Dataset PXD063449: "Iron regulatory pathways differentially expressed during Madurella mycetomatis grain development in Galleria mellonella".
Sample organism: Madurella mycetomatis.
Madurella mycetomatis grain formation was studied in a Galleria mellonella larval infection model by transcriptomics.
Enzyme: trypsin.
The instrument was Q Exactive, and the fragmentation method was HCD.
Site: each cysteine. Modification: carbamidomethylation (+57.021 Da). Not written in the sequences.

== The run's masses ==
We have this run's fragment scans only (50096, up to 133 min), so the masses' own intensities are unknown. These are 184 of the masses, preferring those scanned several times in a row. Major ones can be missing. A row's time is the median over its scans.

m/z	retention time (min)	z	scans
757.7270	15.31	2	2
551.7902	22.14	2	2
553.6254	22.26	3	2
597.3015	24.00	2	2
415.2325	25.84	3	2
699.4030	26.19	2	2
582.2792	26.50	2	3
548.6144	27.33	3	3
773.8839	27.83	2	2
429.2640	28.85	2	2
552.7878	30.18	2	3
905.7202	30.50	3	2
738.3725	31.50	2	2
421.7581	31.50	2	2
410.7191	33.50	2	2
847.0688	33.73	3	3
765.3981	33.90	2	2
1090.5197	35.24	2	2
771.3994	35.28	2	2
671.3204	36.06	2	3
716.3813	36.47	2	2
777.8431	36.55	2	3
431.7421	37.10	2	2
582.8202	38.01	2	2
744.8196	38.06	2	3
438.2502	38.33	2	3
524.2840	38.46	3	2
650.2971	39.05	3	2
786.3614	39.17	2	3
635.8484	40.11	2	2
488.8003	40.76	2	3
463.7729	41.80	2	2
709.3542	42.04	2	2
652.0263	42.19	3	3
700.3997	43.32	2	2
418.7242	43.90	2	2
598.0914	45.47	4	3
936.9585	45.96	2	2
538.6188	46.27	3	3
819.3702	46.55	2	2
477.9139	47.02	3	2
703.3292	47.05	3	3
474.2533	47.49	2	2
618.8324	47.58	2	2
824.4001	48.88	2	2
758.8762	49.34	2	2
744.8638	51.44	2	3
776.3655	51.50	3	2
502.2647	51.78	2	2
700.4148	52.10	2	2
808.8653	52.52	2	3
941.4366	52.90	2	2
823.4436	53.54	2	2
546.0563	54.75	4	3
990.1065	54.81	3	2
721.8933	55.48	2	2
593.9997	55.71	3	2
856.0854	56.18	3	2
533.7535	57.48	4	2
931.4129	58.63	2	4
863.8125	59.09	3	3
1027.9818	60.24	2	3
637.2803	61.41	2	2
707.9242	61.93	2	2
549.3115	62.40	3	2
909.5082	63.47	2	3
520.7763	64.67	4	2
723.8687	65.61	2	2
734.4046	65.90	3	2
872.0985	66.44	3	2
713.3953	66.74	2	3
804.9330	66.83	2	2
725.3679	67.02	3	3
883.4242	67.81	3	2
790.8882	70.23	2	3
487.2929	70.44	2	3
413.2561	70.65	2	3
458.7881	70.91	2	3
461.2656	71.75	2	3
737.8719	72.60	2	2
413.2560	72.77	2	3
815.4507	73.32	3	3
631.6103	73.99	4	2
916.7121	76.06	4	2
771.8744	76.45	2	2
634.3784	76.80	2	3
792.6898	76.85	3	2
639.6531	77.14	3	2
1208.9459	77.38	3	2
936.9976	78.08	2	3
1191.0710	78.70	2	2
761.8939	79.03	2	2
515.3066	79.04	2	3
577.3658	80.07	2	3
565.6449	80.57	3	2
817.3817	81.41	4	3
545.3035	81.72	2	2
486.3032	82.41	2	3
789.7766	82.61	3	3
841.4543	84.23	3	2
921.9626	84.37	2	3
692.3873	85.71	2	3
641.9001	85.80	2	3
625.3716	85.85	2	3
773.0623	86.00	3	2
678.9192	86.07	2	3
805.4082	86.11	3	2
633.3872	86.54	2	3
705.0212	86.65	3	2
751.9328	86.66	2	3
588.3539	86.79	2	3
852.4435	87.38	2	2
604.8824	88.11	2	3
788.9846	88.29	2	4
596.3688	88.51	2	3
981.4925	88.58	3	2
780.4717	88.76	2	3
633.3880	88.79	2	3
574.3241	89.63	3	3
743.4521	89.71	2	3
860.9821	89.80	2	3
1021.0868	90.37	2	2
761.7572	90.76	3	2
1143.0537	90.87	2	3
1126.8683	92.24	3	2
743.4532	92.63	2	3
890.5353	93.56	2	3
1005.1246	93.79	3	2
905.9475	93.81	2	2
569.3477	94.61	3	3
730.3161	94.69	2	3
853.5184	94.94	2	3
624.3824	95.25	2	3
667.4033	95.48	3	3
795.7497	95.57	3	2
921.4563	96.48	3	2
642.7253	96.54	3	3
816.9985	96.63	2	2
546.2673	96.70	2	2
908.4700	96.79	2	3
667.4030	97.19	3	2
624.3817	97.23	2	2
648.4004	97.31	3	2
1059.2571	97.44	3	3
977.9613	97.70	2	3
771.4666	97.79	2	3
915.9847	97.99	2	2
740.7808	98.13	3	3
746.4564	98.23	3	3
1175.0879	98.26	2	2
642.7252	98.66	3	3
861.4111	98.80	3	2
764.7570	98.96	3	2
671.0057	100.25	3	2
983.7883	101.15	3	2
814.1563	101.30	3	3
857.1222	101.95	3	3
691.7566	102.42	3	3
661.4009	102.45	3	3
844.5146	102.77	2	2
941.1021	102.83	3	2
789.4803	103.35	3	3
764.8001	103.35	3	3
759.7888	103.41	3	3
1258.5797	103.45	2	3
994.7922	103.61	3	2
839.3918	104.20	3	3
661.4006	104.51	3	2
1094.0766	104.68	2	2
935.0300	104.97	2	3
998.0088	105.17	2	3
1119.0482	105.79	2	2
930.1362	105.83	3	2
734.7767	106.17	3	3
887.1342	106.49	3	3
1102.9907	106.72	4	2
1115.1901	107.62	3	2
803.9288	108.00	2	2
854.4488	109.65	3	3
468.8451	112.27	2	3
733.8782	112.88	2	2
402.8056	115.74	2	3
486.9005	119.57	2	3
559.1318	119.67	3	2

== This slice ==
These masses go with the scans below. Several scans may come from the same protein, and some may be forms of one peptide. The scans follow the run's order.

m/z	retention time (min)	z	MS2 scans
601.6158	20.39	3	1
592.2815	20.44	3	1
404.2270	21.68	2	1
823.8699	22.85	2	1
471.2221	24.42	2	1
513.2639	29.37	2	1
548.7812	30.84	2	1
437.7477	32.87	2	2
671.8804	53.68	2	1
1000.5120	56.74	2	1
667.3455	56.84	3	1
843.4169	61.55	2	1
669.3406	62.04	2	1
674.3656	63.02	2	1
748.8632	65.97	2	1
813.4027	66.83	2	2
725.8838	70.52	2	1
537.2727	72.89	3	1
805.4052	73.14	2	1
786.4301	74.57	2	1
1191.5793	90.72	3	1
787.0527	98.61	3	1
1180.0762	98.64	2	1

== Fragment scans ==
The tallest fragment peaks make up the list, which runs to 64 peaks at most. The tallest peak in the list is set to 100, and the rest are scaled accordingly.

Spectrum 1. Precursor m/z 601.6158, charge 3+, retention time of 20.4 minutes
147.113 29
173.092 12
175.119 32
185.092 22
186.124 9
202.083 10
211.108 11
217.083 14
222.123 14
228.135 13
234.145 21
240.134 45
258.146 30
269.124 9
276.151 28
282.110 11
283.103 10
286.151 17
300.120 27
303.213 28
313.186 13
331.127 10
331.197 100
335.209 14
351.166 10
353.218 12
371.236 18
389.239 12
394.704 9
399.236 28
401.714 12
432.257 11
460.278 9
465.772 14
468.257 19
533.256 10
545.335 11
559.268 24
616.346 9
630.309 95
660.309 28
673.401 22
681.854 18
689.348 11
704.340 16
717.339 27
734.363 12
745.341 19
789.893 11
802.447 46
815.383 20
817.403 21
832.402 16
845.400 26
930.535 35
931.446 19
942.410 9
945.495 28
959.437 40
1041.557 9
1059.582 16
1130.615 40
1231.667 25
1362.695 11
Best hit: RELCTGQNVDPSDPSK 0.99
Fragment ions: [(147.113, "y1"), (234.145, "y2"), (331.197, "y3"), (533.256, "y5"), (630.309, "y6"), (745.341, "y7"), (286.151, "b2"), (399.236, "b3"), (559.268, "b4"), (660.309, "b5"), (717.339, "b6"), (845.400, "b7"), (959.437, "b8"), (313.186, "y3-H2O"), (269.124, "b2-NH3"), (942.410, "b8-NH3"), (371.236, "a3"), (817.403, "a7"), (931.446, "a8"), (282.110, "internal DPS-H2O"), (300.120, "internal DPS")]

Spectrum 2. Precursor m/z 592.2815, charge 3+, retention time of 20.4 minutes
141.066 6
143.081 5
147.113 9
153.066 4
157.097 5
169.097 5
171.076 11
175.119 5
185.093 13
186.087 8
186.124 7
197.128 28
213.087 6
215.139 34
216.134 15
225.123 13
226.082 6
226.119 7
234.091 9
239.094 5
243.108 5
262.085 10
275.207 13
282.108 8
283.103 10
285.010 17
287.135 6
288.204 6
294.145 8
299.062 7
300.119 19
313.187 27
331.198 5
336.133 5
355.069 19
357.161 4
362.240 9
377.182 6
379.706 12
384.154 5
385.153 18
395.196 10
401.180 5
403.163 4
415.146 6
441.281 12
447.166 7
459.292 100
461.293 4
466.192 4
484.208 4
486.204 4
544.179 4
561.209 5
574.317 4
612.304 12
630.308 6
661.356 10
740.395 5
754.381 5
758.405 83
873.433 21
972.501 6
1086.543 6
Best hit: ELCTGQNVDPSDPSKK 0.99
Fragment ions: [(147.113, "y1"), (275.207, "y2"), (362.240, "y3"), (459.292, "y4"), (574.317, "y5"), (661.356, "y6"), (758.405, "y7"), (379.706, "y7++"), (873.433, "y8"), (972.501, "y9"), (1086.543, "y10"), (403.163, "b3"), (441.281, "y4-H2O"), (740.395, "y7-H2O"), (225.123, "b2-H2O"), (385.153, "b3-H2O"), (486.204, "b4-H2O"), (215.139, "a2"), (157.097, "internal PS-CO"), (185.093, "internal PS"), (186.087, "internal GQ"), (213.087, "internal DP"), (216.134, "internal SK"), (234.091, "internal CT-CO"), (243.108, "internal QN"), (262.085, "internal CT"), (282.108, "internal DPS-H2O"), (287.135, "internal TGQ"), (300.119, "internal DPS"), (313.187, "internal PSK"), (401.180, "internal TGQN"), (415.146, "internal DPSD"), (447.166, "internal CTGQ"), (484.208, "internal PSDPS"), (612.304, "internal PSDPSK")]

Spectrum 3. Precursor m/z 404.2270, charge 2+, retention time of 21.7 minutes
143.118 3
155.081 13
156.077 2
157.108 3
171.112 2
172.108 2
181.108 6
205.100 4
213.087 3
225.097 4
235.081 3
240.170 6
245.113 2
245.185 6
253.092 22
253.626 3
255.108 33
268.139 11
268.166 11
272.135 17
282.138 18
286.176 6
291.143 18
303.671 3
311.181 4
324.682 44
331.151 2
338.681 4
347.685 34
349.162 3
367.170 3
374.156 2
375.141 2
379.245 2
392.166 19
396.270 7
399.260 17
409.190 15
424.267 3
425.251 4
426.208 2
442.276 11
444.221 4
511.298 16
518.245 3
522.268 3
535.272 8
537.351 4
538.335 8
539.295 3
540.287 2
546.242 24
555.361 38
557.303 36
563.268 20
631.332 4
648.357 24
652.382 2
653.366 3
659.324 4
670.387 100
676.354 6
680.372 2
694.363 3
Best hit: HDRPGLL 0.99
Fragment ions: [(245.185, "y2"), (399.260, "y4"), (555.361, "y5"), (670.387, "y6"), (253.092, "b2"), (409.190, "b3"), (253.626, "b4++"), (563.268, "b5"), (282.138, "b5++"), (676.354, "b6"), (338.681, "b6++"), (538.335, "y5-NH3"), (652.382, "y6-H2O"), (653.366, "y6-NH3"), (235.081, "b2-H2O"), (392.166, "b3-NH3"), (245.113, "b4-NH3++"), (546.242, "b5-NH3"), (659.324, "b6-NH3"), (225.097, "a2"), (535.272, "a5"), (648.357, "a6"), (143.118, "internal GL-CO"), (155.081, "internal PG"), (171.112, "internal GL"), (268.166, "internal PGL"), (272.135, "internal DR"), (311.181, "internal RPG"), (424.267, "internal RPGL"), (426.208, "internal DRPG")]

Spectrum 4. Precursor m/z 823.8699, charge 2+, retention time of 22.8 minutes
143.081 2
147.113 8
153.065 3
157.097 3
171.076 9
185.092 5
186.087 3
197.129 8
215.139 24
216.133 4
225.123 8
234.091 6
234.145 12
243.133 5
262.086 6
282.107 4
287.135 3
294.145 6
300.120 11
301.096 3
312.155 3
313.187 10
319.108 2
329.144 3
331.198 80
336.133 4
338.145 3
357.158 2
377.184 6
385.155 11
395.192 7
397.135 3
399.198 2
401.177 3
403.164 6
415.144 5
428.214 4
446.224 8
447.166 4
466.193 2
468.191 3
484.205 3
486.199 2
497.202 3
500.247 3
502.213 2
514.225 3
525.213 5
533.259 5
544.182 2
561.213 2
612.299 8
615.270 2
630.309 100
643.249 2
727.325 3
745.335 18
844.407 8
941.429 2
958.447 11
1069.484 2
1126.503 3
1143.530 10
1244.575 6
Relative to scan 2, this peptide measures about 128.10 Da lighter. Recurring here: that scan's b3 and y1. Moved by the same mass: that scan's y3 to 234.145 (y2 here), y4 to 331.198 (y3 here), y5 to 446.224 (y4 here), y6 to 533.259 (y5 here), y7 to 630.309 (y6 here).
Best hit: ELCTGQNVDPSDPSK 0.99
Fragment ions: [(147.113, "y1"), (234.145, "y2"), (331.198, "y3"), (446.224, "y4"), (533.259, "y5"), (630.309, "y6"), (745.335, "y7"), (844.407, "y8"), (958.447, "y9"), (1143.530, "y11"), (1244.575, "y12"), (243.133, "b2"), (403.164, "b3"), (216.133, "y2-H2O"), (313.187, "y3-H2O"), (428.214, "y4-H2O"), (612.299, "y6-H2O"), (727.325, "y7-H2O"), (941.429, "y9-NH3"), (1069.484, "y10-NH3"), (1126.503, "y11-NH3"), (225.123, "b2-H2O"), (385.155, "b3-H2O"), (486.199, "b4-H2O"), (215.139, "a2"), (157.097, "internal PS-CO"), (185.092, "internal PS"), (186.087, "internal GQ"), (234.091, "internal CT-CO"), (262.086, "internal CT"), (282.107, "internal DPS-H2O"), (287.135, "internal TGQ"), (300.120, "internal DPS"), (301.096, "internal CTG-H2O"), (312.155, "internal VDP"), (319.108, "internal CTG"), (329.144, "internal NVD"), (399.198, "internal GQNV"), (401.177, "internal TGQN"), (415.144, "internal DPSD"), (447.166, "internal CTGQ"), (484.205, "internal PSDPS")]

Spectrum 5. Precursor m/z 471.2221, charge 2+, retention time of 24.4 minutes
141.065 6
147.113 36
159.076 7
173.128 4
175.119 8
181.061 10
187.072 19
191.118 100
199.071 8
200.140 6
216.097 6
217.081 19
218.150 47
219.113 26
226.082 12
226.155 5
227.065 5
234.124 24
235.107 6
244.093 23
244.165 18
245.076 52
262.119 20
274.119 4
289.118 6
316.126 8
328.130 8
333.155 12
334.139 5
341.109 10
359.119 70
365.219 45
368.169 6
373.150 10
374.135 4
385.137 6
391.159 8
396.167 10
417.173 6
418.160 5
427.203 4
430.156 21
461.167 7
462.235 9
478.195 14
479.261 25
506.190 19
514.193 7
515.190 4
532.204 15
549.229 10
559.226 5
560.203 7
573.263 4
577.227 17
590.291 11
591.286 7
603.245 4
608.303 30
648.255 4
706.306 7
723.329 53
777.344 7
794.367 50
Best hit: FADENFAK 0.99
Fragment ions: [(147.113, "y1"), (218.150, "y2"), (365.219, "y3"), (479.261, "y4"), (608.303, "y5"), (723.329, "y6"), (794.367, "y7"), (219.113, "b2"), (334.139, "b3"), (577.227, "b5"), (200.140, "y2-H2O"), (462.235, "y4-NH3"), (590.291, "y5-H2O"), (706.306, "y6-NH3"), (777.344, "y7-NH3"), (316.126, "b3-H2O"), (560.203, "b5-NH3"), (191.118, "a2"), (549.229, "a5"), (159.076, "internal AD-CO"), (187.072, "internal AD"), (216.097, "internal EN-CO"), (217.081, "internal DE-CO"), (226.082, "internal EN-H2O"), (227.065, "internal DE-H2O"), (234.124, "internal NF-CO"), (244.093, "internal EN"), (245.076, "internal DE"), (262.119, "internal NF"), (333.155, "internal NFA"), (341.109, "internal DEN-H2O"), (359.119, "internal DEN"), (373.150, "internal ENF-H2O"), (391.159, "internal ENF"), (430.156, "internal ADEN"), (506.190, "internal DENF")]

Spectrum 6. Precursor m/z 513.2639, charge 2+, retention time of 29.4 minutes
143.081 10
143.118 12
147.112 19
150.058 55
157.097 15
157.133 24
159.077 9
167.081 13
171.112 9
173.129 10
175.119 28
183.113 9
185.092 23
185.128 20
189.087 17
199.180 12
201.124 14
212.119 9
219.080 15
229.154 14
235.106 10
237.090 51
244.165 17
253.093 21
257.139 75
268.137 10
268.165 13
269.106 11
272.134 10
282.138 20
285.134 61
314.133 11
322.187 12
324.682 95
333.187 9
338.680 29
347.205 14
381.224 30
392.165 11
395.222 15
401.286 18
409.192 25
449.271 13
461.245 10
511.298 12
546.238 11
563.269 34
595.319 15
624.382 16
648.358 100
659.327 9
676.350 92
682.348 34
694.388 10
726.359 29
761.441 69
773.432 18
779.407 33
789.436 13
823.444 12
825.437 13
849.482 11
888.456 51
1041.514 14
Relative to scan 3, the neutral mass is about 218.07 Da heavier. Recurring here: scan 3's b2, b3, b5, b5++, b6 and b6++. Moved by the same mass: that scan's y5 to 773.432 (y7 here), y6 to 888.456 (y8 here).
Best hit: HDRPGLLSM 0.99
Fragment ions: [(150.058, "y1"), (237.090, "y2"), (773.432, "y7"), (888.456, "y8"), (253.093, "b2"), (409.192, "b3"), (563.269, "b5"), (282.138, "b5++"), (676.350, "b6"), (338.680, "b6++"), (789.436, "b7"), (395.222, "b7++"), (219.080, "y2-H2O"), (392.165, "b3-NH3"), (546.238, "b5-NH3"), (659.327, "b6-NH3"), (648.358, "a6"), (761.441, "a7"), (268.165, "internal PGL")]

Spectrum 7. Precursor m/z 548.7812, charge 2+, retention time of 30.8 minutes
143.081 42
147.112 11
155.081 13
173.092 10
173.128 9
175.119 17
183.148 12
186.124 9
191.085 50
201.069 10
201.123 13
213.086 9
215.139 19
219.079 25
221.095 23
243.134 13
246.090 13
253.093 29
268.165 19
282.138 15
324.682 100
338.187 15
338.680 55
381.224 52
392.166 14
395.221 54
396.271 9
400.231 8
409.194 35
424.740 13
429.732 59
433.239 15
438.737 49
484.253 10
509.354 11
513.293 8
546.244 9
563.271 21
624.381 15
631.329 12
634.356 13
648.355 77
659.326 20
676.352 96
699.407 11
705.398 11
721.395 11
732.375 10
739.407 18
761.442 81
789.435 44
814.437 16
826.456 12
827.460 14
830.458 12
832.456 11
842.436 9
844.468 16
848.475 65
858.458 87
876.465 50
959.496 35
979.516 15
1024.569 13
Compared with scan 6, this peptide measures about 71.03 Da heavier. The peaks in common include that scan's b2, b3, b5, b5++, b6, b6++, b7 and b7++. Shifted by that mass: scan 6's y1 to 221.095 (y2 here), y7 to 844.468 (y8 here), y8 to 959.496 (y9 here).
Best hit: HDRPGLLSMA 0.99
Fragment ions: [(221.095, "y2"), (844.468, "y8"), (959.496, "y9"), (253.093, "b2"), (409.194, "b3"), (563.271, "b5"), (282.138, "b5++"), (676.352, "b6"), (338.680, "b6++"), (789.435, "b7"), (395.221, "b7++"), (876.465, "b8"), (438.737, "b8++"), (826.456, "y8-H2O"), (392.166, "b3-NH3"), (546.244, "b5-NH3"), (659.326, "b6-NH3"), (858.458, "b8-H2O"), (429.732, "b8-H2O++"), (648.355, "a6"), (761.442, "a7"), (848.475, "a8"), (155.081, "internal PG"), (173.128, "internal LS-CO"), (191.085, "internal SM-CO"), (201.069, "internal SM-H2O"), (201.123, "internal LS"), (219.079, "internal SM"), (268.165, "internal PGL")]

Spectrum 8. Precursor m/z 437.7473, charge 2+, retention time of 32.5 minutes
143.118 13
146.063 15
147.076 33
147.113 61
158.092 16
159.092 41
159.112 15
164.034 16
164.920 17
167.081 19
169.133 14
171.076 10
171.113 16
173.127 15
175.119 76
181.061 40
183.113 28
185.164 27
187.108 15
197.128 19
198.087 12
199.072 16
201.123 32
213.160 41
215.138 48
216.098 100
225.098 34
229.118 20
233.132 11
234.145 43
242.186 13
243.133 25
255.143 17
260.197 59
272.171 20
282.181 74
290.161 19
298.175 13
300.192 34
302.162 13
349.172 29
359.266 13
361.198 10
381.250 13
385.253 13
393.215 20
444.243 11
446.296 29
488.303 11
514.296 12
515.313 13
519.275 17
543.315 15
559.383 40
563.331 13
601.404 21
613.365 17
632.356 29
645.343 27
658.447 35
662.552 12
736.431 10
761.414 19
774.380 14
Best hit: IELGLDSK 0.99
Fragment ions: [(147.113, "y1"), (234.145, "y2"), (349.172, "y3"), (519.275, "y5"), (632.356, "y6"), (761.414, "y7"), (243.133, "b2"), (444.243, "y4-H2O"), (215.138, "a2")]

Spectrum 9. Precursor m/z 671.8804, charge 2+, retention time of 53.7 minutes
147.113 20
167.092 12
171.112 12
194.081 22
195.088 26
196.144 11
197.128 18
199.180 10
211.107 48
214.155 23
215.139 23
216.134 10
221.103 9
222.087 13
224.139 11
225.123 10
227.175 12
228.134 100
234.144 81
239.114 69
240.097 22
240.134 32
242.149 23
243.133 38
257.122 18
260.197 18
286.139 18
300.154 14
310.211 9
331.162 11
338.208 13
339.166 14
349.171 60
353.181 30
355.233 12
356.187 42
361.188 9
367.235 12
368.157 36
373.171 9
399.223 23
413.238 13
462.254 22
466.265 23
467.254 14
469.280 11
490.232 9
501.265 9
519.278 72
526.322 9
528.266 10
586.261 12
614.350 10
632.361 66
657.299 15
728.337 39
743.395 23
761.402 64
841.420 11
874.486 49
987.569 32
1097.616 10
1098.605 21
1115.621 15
Compared with scan 8, this peptide measures about 468.27 Da heavier. Recurring here: that scan's y1, y2, y3, y5, y6 and y7.
Best hit: VQQLIELGLDSK 0.99
Fragment ions: [(147.113, "y1"), (234.144, "y2"), (349.171, "y3"), (462.254, "y4"), (519.278, "y5"), (632.361, "y6"), (761.402, "y7"), (874.486, "y8"), (987.569, "y9"), (1115.621, "y10"), (228.134, "b2"), (469.280, "b4"), (216.134, "y2-H2O"), (331.162, "y3-H2O"), (501.265, "y5-H2O"), (614.350, "y6-H2O"), (743.395, "y7-H2O"), (1097.616, "y10-H2O"), (1098.605, "y10-NH3"), (211.107, "b2-NH3"), (339.166, "b3-NH3"), (171.112, "internal LG"), (199.180, "internal LI-CO"), (214.155, "internal QL-CO"), (215.139, "internal IE-CO"), (225.123, "internal IE-H2O"), (227.175, "internal LI"), (242.149, "internal QL"), (243.133, "internal IE"), (257.122, "internal QQ"), (286.139, "internal GLD"), (300.154, "internal ELG"), (355.233, "internal QLI"), (373.171, "internal GLDS"), (399.223, "internal LGLD"), (413.238, "internal IELG")]

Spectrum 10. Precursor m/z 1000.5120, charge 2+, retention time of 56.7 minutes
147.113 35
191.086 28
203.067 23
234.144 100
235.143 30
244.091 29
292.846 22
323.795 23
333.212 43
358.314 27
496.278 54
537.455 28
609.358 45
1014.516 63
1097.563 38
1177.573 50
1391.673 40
Best hit: KLEATEVDQYVDLYVSK 0.90
Fragment ions: [(147.113, "y1"), (234.144, "y2"), (333.212, "y3"), (496.278, "y4"), (609.358, "y5"), (1014.516, "b9"), (1177.573, "b10"), (1391.673, "b12"), (1097.563, "y9-NH3"), (244.091, "internal DQ")]

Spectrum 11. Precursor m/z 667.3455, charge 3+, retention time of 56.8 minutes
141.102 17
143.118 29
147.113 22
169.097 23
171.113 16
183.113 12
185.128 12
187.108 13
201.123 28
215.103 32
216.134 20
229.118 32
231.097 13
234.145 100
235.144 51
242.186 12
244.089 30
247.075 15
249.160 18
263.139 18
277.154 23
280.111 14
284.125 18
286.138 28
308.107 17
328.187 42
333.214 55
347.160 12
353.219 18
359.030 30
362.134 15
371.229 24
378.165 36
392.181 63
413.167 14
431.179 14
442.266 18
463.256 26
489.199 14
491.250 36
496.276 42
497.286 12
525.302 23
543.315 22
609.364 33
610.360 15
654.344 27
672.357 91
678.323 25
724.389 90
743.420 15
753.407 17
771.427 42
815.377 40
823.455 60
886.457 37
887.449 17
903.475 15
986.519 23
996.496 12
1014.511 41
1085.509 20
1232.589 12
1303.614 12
Same neutral mass as scan 10, in a different charge state and at about the same time. The peaks in common include that scan's b9, y1, y2, y3, y4 and y5.
Best hit: KLEATEVDQYVDLYVSK 0.99
Fragment ions: [(147.113, "y1"), (234.145, "y2"), (333.214, "y3"), (496.276, "y4"), (609.364, "y5"), (724.389, "y6"), (823.455, "y7"), (986.519, "y8"), (242.186, "b2"), (371.229, "b3"), (442.266, "b4"), (543.315, "b5"), (672.357, "b6"), (771.427, "b7"), (886.457, "b8"), (1014.511, "b9"), (216.134, "y2-H2O"), (353.219, "b3-H2O"), (525.302, "b5-H2O"), (654.344, "b6-H2O"), (996.496, "b9-H2O"), (169.097, "internal VS-H2O"), (187.108, "internal VS"), (201.123, "internal EV-CO"), (215.103, "internal VD"), (229.118, "internal EV"), (231.097, "internal TE"), (235.144, "internal YV-CO"), (249.160, "internal LY-CO"), (263.139, "internal YV"), (277.154, "internal LY"), (328.187, "internal VDL"), (378.165, "internal YVD"), (392.181, "internal DLY"), (431.179, "internal EATE"), (463.256, "internal LYVS"), (491.250, "internal YVDL")]

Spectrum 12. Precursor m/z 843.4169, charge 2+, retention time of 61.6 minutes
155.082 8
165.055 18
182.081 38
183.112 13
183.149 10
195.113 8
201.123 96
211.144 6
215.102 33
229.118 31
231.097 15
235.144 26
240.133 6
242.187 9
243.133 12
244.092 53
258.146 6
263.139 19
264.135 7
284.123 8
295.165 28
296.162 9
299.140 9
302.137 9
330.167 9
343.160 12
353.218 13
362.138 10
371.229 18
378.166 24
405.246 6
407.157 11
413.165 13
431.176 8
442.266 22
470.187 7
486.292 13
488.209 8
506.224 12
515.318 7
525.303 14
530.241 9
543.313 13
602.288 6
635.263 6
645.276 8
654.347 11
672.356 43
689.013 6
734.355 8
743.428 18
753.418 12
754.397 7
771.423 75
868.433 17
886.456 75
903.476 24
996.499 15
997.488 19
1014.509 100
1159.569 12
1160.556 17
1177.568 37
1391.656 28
Compared with scan 10, the neutral mass is about 314.19 Da lighter. Recurring here: scan 10's b9, b10 and b12. Shifted by that mass: that scan's y5 to 295.165 (y2 here).
Best hit: KLEATEVDQYVDLY 0.99
Fragment ions: [(182.081, "y1"), (295.165, "y2"), (242.187, "b2"), (371.229, "b3"), (442.266, "b4"), (543.313, "b5"), (672.356, "b6"), (771.423, "b7"), (886.456, "b8"), (1014.509, "b9"), (1177.568, "b10"), (1391.656, "b12"), (353.218, "b3-H2O"), (525.303, "b5-H2O"), (654.347, "b6-H2O"), (753.418, "b7-H2O"), (754.397, "b7-NH3"), (868.433, "b8-H2O"), (996.499, "b9-H2O"), (997.488, "b9-NH3"), (1159.569, "b10-H2O"), (1160.556, "b10-NH3"), (515.318, "a5"), (743.428, "a7"), (201.123, "internal EV-CO"), (215.102, "internal VD"), (229.118, "internal EV"), (231.097, "internal TE"), (235.144, "internal YV-CO"), (243.133, "internal LE"), (244.092, "internal DQ"), (263.139, "internal YV"), (284.123, "internal EAT-H2O"), (302.137, "internal EAT"), (330.167, "internal TEV"), (343.160, "internal VDQ"), (378.166, "internal YVD"), (407.157, "internal DQY"), (431.176, "internal EATE"), (506.224, "internal VDQY")]

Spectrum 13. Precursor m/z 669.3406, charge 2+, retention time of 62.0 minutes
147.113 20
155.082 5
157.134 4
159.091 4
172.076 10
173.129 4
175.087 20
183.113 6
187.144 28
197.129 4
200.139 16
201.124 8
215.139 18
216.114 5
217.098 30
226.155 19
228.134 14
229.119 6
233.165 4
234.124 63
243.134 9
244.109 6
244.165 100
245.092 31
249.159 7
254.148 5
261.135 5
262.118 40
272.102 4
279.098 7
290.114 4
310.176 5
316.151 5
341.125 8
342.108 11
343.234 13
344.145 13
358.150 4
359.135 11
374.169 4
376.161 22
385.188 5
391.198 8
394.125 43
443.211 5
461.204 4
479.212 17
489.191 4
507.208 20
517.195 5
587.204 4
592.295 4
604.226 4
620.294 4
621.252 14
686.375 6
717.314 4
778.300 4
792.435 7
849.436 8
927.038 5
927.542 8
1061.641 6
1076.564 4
Best hit: NFNLYDDIVPK 0.99
Fragment ions: [(147.113, "y1"), (244.165, "y2"), (343.234, "y3"), (686.375, "y6"), (849.436, "y7"), (1076.564, "y9"), (262.118, "b2"), (376.161, "b3"), (226.155, "y2-H2O"), (244.109, "b2-H2O"), (245.092, "b2-NH3"), (358.150, "b3-H2O"), (359.135, "b3-NH3"), (234.124, "a2"), (197.129, "internal VP"), (200.139, "internal NL-CO"), (201.124, "internal DI-CO"), (228.134, "internal NL"), (229.119, "internal DI"), (279.098, "internal YD"), (344.145, "internal DDI"), (391.198, "internal NLY"), (394.125, "internal YDD"), (443.211, "internal DDIV"), (507.208, "internal LYDD")]

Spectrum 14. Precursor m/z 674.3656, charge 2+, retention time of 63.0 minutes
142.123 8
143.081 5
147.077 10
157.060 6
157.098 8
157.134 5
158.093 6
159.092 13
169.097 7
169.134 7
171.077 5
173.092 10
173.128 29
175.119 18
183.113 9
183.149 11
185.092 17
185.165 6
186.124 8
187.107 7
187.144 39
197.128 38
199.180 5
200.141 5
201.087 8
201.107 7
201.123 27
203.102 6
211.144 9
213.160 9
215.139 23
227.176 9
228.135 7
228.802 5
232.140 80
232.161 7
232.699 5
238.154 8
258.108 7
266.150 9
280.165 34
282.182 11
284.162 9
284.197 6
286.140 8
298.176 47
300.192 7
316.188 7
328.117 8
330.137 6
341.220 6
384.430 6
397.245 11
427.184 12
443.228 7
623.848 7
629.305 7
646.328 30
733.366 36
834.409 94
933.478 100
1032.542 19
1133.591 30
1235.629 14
Best hit: ITTVVTSWLDGR 0.99
Fragment ions: [(175.119, "y1"), (232.140, "y2"), (646.328, "y5"), (733.366, "y6"), (834.409, "y7"), (933.478, "y8"), (1032.542, "y9"), (1133.591, "y10"), (215.139, "b2"), (316.188, "b3"), (158.093, "y1-NH3"), (330.137, "y3-NH3"), (443.228, "y4-NH3"), (629.305, "y5-NH3"), (197.128, "b2-H2O"), (298.176, "b3-H2O"), (397.245, "b4-H2O"), (187.144, "a2"), (173.128, "internal TV-CO"), (183.113, "internal TV-H2O"), (185.092, "internal TT-H2O"), (201.123, "internal TV"), (203.102, "internal TT"), (282.182, "internal TVV-H2O"), (286.140, "internal LDG"), (300.192, "internal TVV"), (159.092, "immonium W")]

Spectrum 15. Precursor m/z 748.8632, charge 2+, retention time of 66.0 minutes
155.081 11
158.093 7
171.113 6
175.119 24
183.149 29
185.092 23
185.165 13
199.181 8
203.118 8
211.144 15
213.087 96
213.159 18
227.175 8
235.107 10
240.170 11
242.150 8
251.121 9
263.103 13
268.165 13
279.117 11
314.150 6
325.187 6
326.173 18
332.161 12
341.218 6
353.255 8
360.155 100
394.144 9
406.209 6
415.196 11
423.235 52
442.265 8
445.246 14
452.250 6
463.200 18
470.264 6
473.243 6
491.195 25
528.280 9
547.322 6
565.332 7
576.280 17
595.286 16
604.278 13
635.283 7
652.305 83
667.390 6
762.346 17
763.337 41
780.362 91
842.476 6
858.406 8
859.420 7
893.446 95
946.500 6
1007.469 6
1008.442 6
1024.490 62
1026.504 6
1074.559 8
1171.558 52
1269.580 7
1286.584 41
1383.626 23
Best hit: IPDFMLQGGDFTR 0.99
Fragment ions: [(175.119, "y1"), (423.235, "y3"), (595.286, "y5"), (652.305, "y6"), (780.362, "y7"), (893.446, "y8"), (1024.490, "y9"), (1171.558, "y10"), (1286.584, "y11"), (1383.626, "y12"), (211.144, "b2"), (326.173, "b3"), (473.243, "b4"), (604.278, "b5"), (158.093, "y1-NH3"), (406.209, "y3-NH3"), (635.283, "y6-NH3"), (762.346, "y7-H2O"), (763.337, "y7-NH3"), (1007.469, "y9-NH3"), (183.149, "a2"), (445.246, "a4"), (185.092, "internal PD-CO"), (213.087, "internal PD"), (235.107, "internal DF-CO"), (242.150, "internal LQ"), (251.121, "internal FM-CO"), (263.103, "internal DF"), (279.117, "internal FM"), (360.155, "internal PDF"), (394.144, "internal DFM"), (491.195, "internal PDFM")]

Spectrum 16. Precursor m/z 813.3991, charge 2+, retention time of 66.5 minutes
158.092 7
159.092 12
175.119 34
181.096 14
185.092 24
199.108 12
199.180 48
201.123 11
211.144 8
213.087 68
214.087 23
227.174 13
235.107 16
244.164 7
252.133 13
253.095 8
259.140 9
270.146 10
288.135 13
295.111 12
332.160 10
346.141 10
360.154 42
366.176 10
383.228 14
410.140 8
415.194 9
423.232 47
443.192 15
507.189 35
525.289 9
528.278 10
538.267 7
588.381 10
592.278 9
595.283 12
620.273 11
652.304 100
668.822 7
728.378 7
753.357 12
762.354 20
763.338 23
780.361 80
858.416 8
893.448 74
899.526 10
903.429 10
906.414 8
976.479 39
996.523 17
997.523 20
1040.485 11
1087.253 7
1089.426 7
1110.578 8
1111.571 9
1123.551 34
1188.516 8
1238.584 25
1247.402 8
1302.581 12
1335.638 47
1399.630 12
Against scan 15, this peptide measures about 129.07 Da heavier. The peaks in common include scan 15's y1, y3, y5, y6, y7 and y8.
Best hit: IIPDFM[Oxidation]LQGGDFTR 0.99
Fragment ions: [(175.119, "y1"), (423.232, "y3"), (538.267, "y4"), (595.283, "y5"), (652.304, "y6"), (780.361, "y7"), (893.448, "y8"), (1040.485, "y9"), (1302.581, "y11"), (1399.630, "y12"), (227.174, "b2"), (158.092, "y1-NH3"), (259.140, "y2-NH3"), (762.354, "y7-H2O"), (763.338, "y7-NH3"), (976.479, "y9-CH4SO"), (1123.551, "y10-CH4SO"), (1238.584, "y11-CH4SO"), (1335.638, "y12-CH4SO"), (199.180, "a2"), (185.092, "internal PD-CO"), (211.144, "internal IP"), (213.087, "internal PD"), (295.111, "internal FM[Oxidation]"), (360.154, "internal PDF"), (410.140, "internal DFM[Oxidation]"), (507.189, "internal PDFM[Oxidation]"), (620.273, "internal PDFM[Oxidation]L"), (214.087, "internal PD M+1")]

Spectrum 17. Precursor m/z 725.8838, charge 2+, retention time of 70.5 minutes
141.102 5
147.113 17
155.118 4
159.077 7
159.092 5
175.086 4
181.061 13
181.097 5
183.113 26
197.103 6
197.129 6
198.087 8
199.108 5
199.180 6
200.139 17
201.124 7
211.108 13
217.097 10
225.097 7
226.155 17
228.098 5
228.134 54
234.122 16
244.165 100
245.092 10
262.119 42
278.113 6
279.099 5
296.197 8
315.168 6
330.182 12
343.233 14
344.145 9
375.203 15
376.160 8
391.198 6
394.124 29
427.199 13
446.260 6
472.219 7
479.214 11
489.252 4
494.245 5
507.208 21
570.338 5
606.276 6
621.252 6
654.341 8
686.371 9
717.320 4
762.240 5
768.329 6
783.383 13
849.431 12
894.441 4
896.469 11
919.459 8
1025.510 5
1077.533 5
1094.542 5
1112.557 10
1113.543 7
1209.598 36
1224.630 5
Compared with scan 13, this peptide measures about 113.09 Da heavier. The peaks in common include that scan's y1, y2, y3, y6 and y7. Shifted by that mass: scan 13's b2 to 375.203 (b3 here).
Best hit: INFNLYDDIVPK 0.99
Fragment ions: [(147.113, "y1"), (244.165, "y2"), (343.233, "y3"), (686.371, "y6"), (849.431, "y7"), (228.134, "b2"), (375.203, "b3"), (226.155, "y2-H2O"), (211.108, "b2-NH3"), (472.219, "b4-NH3"), (200.139, "a2"), (344.145, "internal DDI"), (376.160, "internal NFN"), (391.198, "internal NLY"), (394.124, "internal YDD"), (507.208, "internal LYDD")]

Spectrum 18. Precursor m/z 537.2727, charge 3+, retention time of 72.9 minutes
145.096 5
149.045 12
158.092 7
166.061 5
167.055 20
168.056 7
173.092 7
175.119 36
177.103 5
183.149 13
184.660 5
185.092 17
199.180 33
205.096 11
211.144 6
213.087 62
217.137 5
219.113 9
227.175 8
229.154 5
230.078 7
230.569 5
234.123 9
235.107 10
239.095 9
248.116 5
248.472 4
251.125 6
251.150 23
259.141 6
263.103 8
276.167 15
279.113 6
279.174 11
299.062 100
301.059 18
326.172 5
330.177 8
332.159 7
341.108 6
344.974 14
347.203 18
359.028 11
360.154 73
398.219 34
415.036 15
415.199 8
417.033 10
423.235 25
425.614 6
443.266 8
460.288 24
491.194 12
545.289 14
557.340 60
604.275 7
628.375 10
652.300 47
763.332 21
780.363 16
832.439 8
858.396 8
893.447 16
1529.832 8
Compared with scan 16, this peptide measures about 15.99 Da lighter. Recurring here: scan 16's b2, y1, y3, y6, y7 and y8.
Best hit: IIPDFMLQGGDFTR 0.99
Fragment ions: [(175.119, "y1"), (276.167, "y2"), (423.235, "y3"), (652.300, "y6"), (780.363, "y7"), (893.447, "y8"), (227.175, "b2"), (158.092, "y1-NH3"), (259.141, "y2-NH3"), (763.332, "y7-NH3"), (199.180, "a2"), (230.078, "internal GGD"), (326.172, "internal IPD"), (360.154, "internal PDF"), (491.194, "internal PDFM")]

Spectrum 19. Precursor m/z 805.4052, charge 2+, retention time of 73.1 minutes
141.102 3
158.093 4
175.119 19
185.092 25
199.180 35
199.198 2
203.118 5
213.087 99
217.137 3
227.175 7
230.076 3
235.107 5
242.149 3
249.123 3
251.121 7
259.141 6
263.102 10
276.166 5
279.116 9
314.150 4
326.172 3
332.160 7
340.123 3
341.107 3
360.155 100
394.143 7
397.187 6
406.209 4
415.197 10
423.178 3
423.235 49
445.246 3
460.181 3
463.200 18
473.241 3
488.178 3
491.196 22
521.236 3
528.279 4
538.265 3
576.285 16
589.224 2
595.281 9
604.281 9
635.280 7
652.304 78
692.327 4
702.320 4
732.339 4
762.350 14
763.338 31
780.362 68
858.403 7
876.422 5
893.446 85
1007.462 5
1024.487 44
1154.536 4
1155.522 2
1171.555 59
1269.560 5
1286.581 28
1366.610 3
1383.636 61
The same neutral mass as scan 18, in a different charge state and at about the same time. Shared peaks include scan 18's b2, y1, y2, y3, y6, y7 and y8.
Best hit: IIPDFMLQGGDFTR 0.99
Fragment ions: [(175.119, "y1"), (276.166, "y2"), (423.235, "y3"), (538.265, "y4"), (595.281, "y5"), (652.304, "y6"), (780.362, "y7"), (893.446, "y8"), (1024.487, "y9"), (1171.555, "y10"), (1286.581, "y11"), (1383.636, "y12"), (692.327, "y12++"), (227.175, "b2"), (158.093, "y1-NH3"), (259.141, "y2-NH3"), (406.209, "y3-NH3"), (521.236, "y4-NH3"), (635.280, "y6-NH3"), (762.350, "y7-H2O"), (763.338, "y7-NH3"), (876.422, "y8-NH3"), (1007.462, "y9-NH3"), (1154.536, "y10-NH3"), (1269.560, "y11-NH3"), (1366.610, "y12-NH3"), (199.180, "a2"), (185.092, "internal PD-CO"), (213.087, "internal PD"), (230.076, "internal GGD"), (235.107, "internal DF-CO"), (242.149, "internal LQ"), (249.123, "internal FT"), (251.121, "internal FM-CO"), (263.102, "internal DF"), (279.116, "internal FM"), (326.172, "internal IPD"), (360.155, "internal PDF"), (394.143, "internal DFM"), (473.241, "internal IPDF"), (491.196, "internal PDFM"), (604.281, "internal PDFML"), (732.339, "internal PDFMLQ")]

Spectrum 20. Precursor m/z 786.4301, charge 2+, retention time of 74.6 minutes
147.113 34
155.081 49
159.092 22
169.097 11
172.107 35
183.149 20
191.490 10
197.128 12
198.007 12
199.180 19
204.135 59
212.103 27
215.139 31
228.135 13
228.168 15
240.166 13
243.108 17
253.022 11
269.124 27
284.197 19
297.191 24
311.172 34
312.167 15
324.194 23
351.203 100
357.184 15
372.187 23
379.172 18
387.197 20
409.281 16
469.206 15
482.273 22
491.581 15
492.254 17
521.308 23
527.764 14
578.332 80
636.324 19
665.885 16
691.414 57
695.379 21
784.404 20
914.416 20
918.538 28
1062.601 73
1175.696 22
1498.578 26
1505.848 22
Best hit: GAGGPGIGSNLLGGIFGK 0.99
Fragment ions: [(147.113, "y1"), (204.135, "y2"), (351.203, "y3"), (521.308, "y5"), (578.332, "y6"), (691.414, "y7"), (918.538, "y9"), (1062.601, "y11"), (1175.696, "y12"), (243.108, "b4"), (379.172, "b6-H2O"), (492.254, "b7-H2O"), (155.081, "internal GP"), (212.103, "internal GGP"), (228.135, "internal NL"), (269.124, "internal GGPG"), (284.197, "internal LLG"), (372.187, "internal IGSN")]

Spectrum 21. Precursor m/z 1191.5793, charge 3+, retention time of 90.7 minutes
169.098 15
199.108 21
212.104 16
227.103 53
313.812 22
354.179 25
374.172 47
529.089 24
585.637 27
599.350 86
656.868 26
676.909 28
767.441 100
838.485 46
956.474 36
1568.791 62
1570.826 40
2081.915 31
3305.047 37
Best hit: ELGLQTEGQLPSFMQDEVPEFIDEAPAPAGQVK as its M+2 isotope 0.35 / ELGLQTEGQLPSFMQ[Deamidated]DEVPEFIDEAPAPAGQVK as its M+1 isotope 0.20
Fragment ions for the leading candidate: [(599.350, "y6"), (767.441, "y8"), (838.485, "y9"), (1568.791, "y15"), (956.474, "b9"), (169.098, "internal AP"), (199.108, "internal PE-CO"), (227.103, "internal PE"), (354.179, "internal PAGQ"), (374.172, "internal PEF")]

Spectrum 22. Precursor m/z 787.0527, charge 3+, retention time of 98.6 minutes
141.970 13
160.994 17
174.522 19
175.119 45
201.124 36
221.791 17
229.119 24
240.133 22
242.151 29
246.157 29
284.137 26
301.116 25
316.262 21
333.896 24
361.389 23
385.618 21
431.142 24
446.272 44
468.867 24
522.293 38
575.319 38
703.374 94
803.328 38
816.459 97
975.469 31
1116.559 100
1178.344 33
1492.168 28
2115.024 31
Best hit: LQDEMADLLDVGNEIQESLAR 0.90
Fragment ions: [(175.119, "y1"), (246.157, "y2"), (446.272, "y4"), (575.319, "y5"), (703.374, "y6"), (816.459, "y7"), (1116.559, "y10"), (242.151, "b2"), (803.328, "b7"), (201.124, "internal SL"), (229.119, "internal DL"), (301.116, "internal GNE")]

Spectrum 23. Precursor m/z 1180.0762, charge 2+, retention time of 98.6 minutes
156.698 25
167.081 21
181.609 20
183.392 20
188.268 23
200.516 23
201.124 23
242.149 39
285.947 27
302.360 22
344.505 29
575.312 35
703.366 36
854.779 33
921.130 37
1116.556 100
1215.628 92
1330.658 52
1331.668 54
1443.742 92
The same neutral mass as scan 22, at another charge and at about the same time. Recurring here: scan 22's b2, y5, y6 and y10.
Best hit: LQDEMADLLDVGNEIQESLAR 0.90
Fragment ions: [(575.312, "y5"), (703.366, "y6"), (1116.556, "y10"), (1215.628, "y11"), (1330.658, "y12"), (1443.742, "y13"), (242.149, "b2"), (201.124, "internal SL"), (1331.668, "y12 M+1")]

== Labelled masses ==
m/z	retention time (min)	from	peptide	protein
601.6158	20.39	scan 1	RELCTGQNVDPSDPSK	Peptidyl-prolyl cis-trans isomerase (A0A175W703)
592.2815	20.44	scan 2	ELCTGQNVDPSDPSKK	Peptidyl-prolyl cis-trans isomerase (A0A175W703)
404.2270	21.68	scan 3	HDRPGLL	Peptidyl-prolyl cis-trans isomerase (A0A175W703)
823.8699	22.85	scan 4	ELCTGQNVDPSDPSK	Peptidyl-prolyl cis-trans isomerase (A0A175W703)
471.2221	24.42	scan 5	FADENFAK	Peptidyl-prolyl cis-trans isomerase (A0A175W703)
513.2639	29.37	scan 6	HDRPGLLSM	Peptidyl-prolyl cis-trans isomerase (A0A175W703)
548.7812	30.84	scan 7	HDRPGLLSMA	Peptidyl-prolyl cis-trans isomerase (A0A175W703)
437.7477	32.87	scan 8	IELGLDSK	2-methylcitrate dehydratase, mitochondrial (A0A175WBA4)
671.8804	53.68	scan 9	VQQLIELGLDSK	2-methylcitrate dehydratase, mitochondrial (A0A175WBA4)
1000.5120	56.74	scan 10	KLEATEVDQYVDLYVSK	2-methylcitrate dehydratase, mitochondrial (A0A175WBA4)
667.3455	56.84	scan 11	KLEATEVDQYVDLYVSK	2-methylcitrate dehydratase, mitochondrial (A0A175WBA4)
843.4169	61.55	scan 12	KLEATEVDQYVDLY	2-methylcitrate dehydratase, mitochondrial (A0A175WBA4)
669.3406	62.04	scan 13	NFNLYDDIVPK	Peptidyl-prolyl cis-trans isomerase (A0A175W703)
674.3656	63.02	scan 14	ITTVVTSWLDGR	Peptidyl-prolyl cis-trans isomerase (A0A175W703)
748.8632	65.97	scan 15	IPDFMLQGGDFTR	Peptidyl-prolyl cis-trans isomerase (A0A175W703)
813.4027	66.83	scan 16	IIPDFM[Oxidation]LQGGDFTR	Peptidyl-prolyl cis-trans isomerase (A0A175W703)
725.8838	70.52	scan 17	INFNLYDDIVPK	Peptidyl-prolyl cis-trans isomerase (A0A175W703)
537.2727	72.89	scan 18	IIPDFMLQGGDFTR	Peptidyl-prolyl cis-trans isomerase (A0A175W703)
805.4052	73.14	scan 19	IIPDFMLQGGDFTR	Peptidyl-prolyl cis-trans isomerase (A0A175W703)
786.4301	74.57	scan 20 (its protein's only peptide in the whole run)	GAGGPGIGSNLLGGIFGK	Thioredoxin M-type, chloroplastic (A0A175WGD0) (rests on one peptide)
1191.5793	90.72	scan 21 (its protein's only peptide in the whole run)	ELGLQTEGQLPSFMQDEVPEFIDEAPAPAGQVK as its M+2 isotope (only a guess)	Charged multivesicular body protein 5 (A0A175VVC5), if the peptide is right (rests on one peptide)
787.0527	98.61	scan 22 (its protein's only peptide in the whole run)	LQDEMADLLDVGNEIQESLAR	Charged multivesicular body protein 5 (A0A175VVC5) (rests on one peptide)
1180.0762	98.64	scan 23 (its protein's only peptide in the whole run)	LQDEMADLLDVGNEIQESLAR	Charged multivesicular body protein 5 (A0A175VVC5) (rests on one peptide)

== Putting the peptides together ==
- Scans 1, 2, 3, 4, 5, 6, 7, 13, 14, 15, 16, 17, 18 and 19: 12 peptides of Peptidyl-prolyl cis-trans isomerase (MMYC01_203505, A0A175W703). These scans cover residues 36-47, 53-69, 80-93, 107-114, 116-125 and 138-149 of its 194 residues.
- Scans 8, 9, 10, 11 and 12: 4 peptides of 2-methylcitrate dehydratase, mitochondrial (MMYC01_202071, A0A175WBA4). These scans cover residues 525-553 of its 559 residues.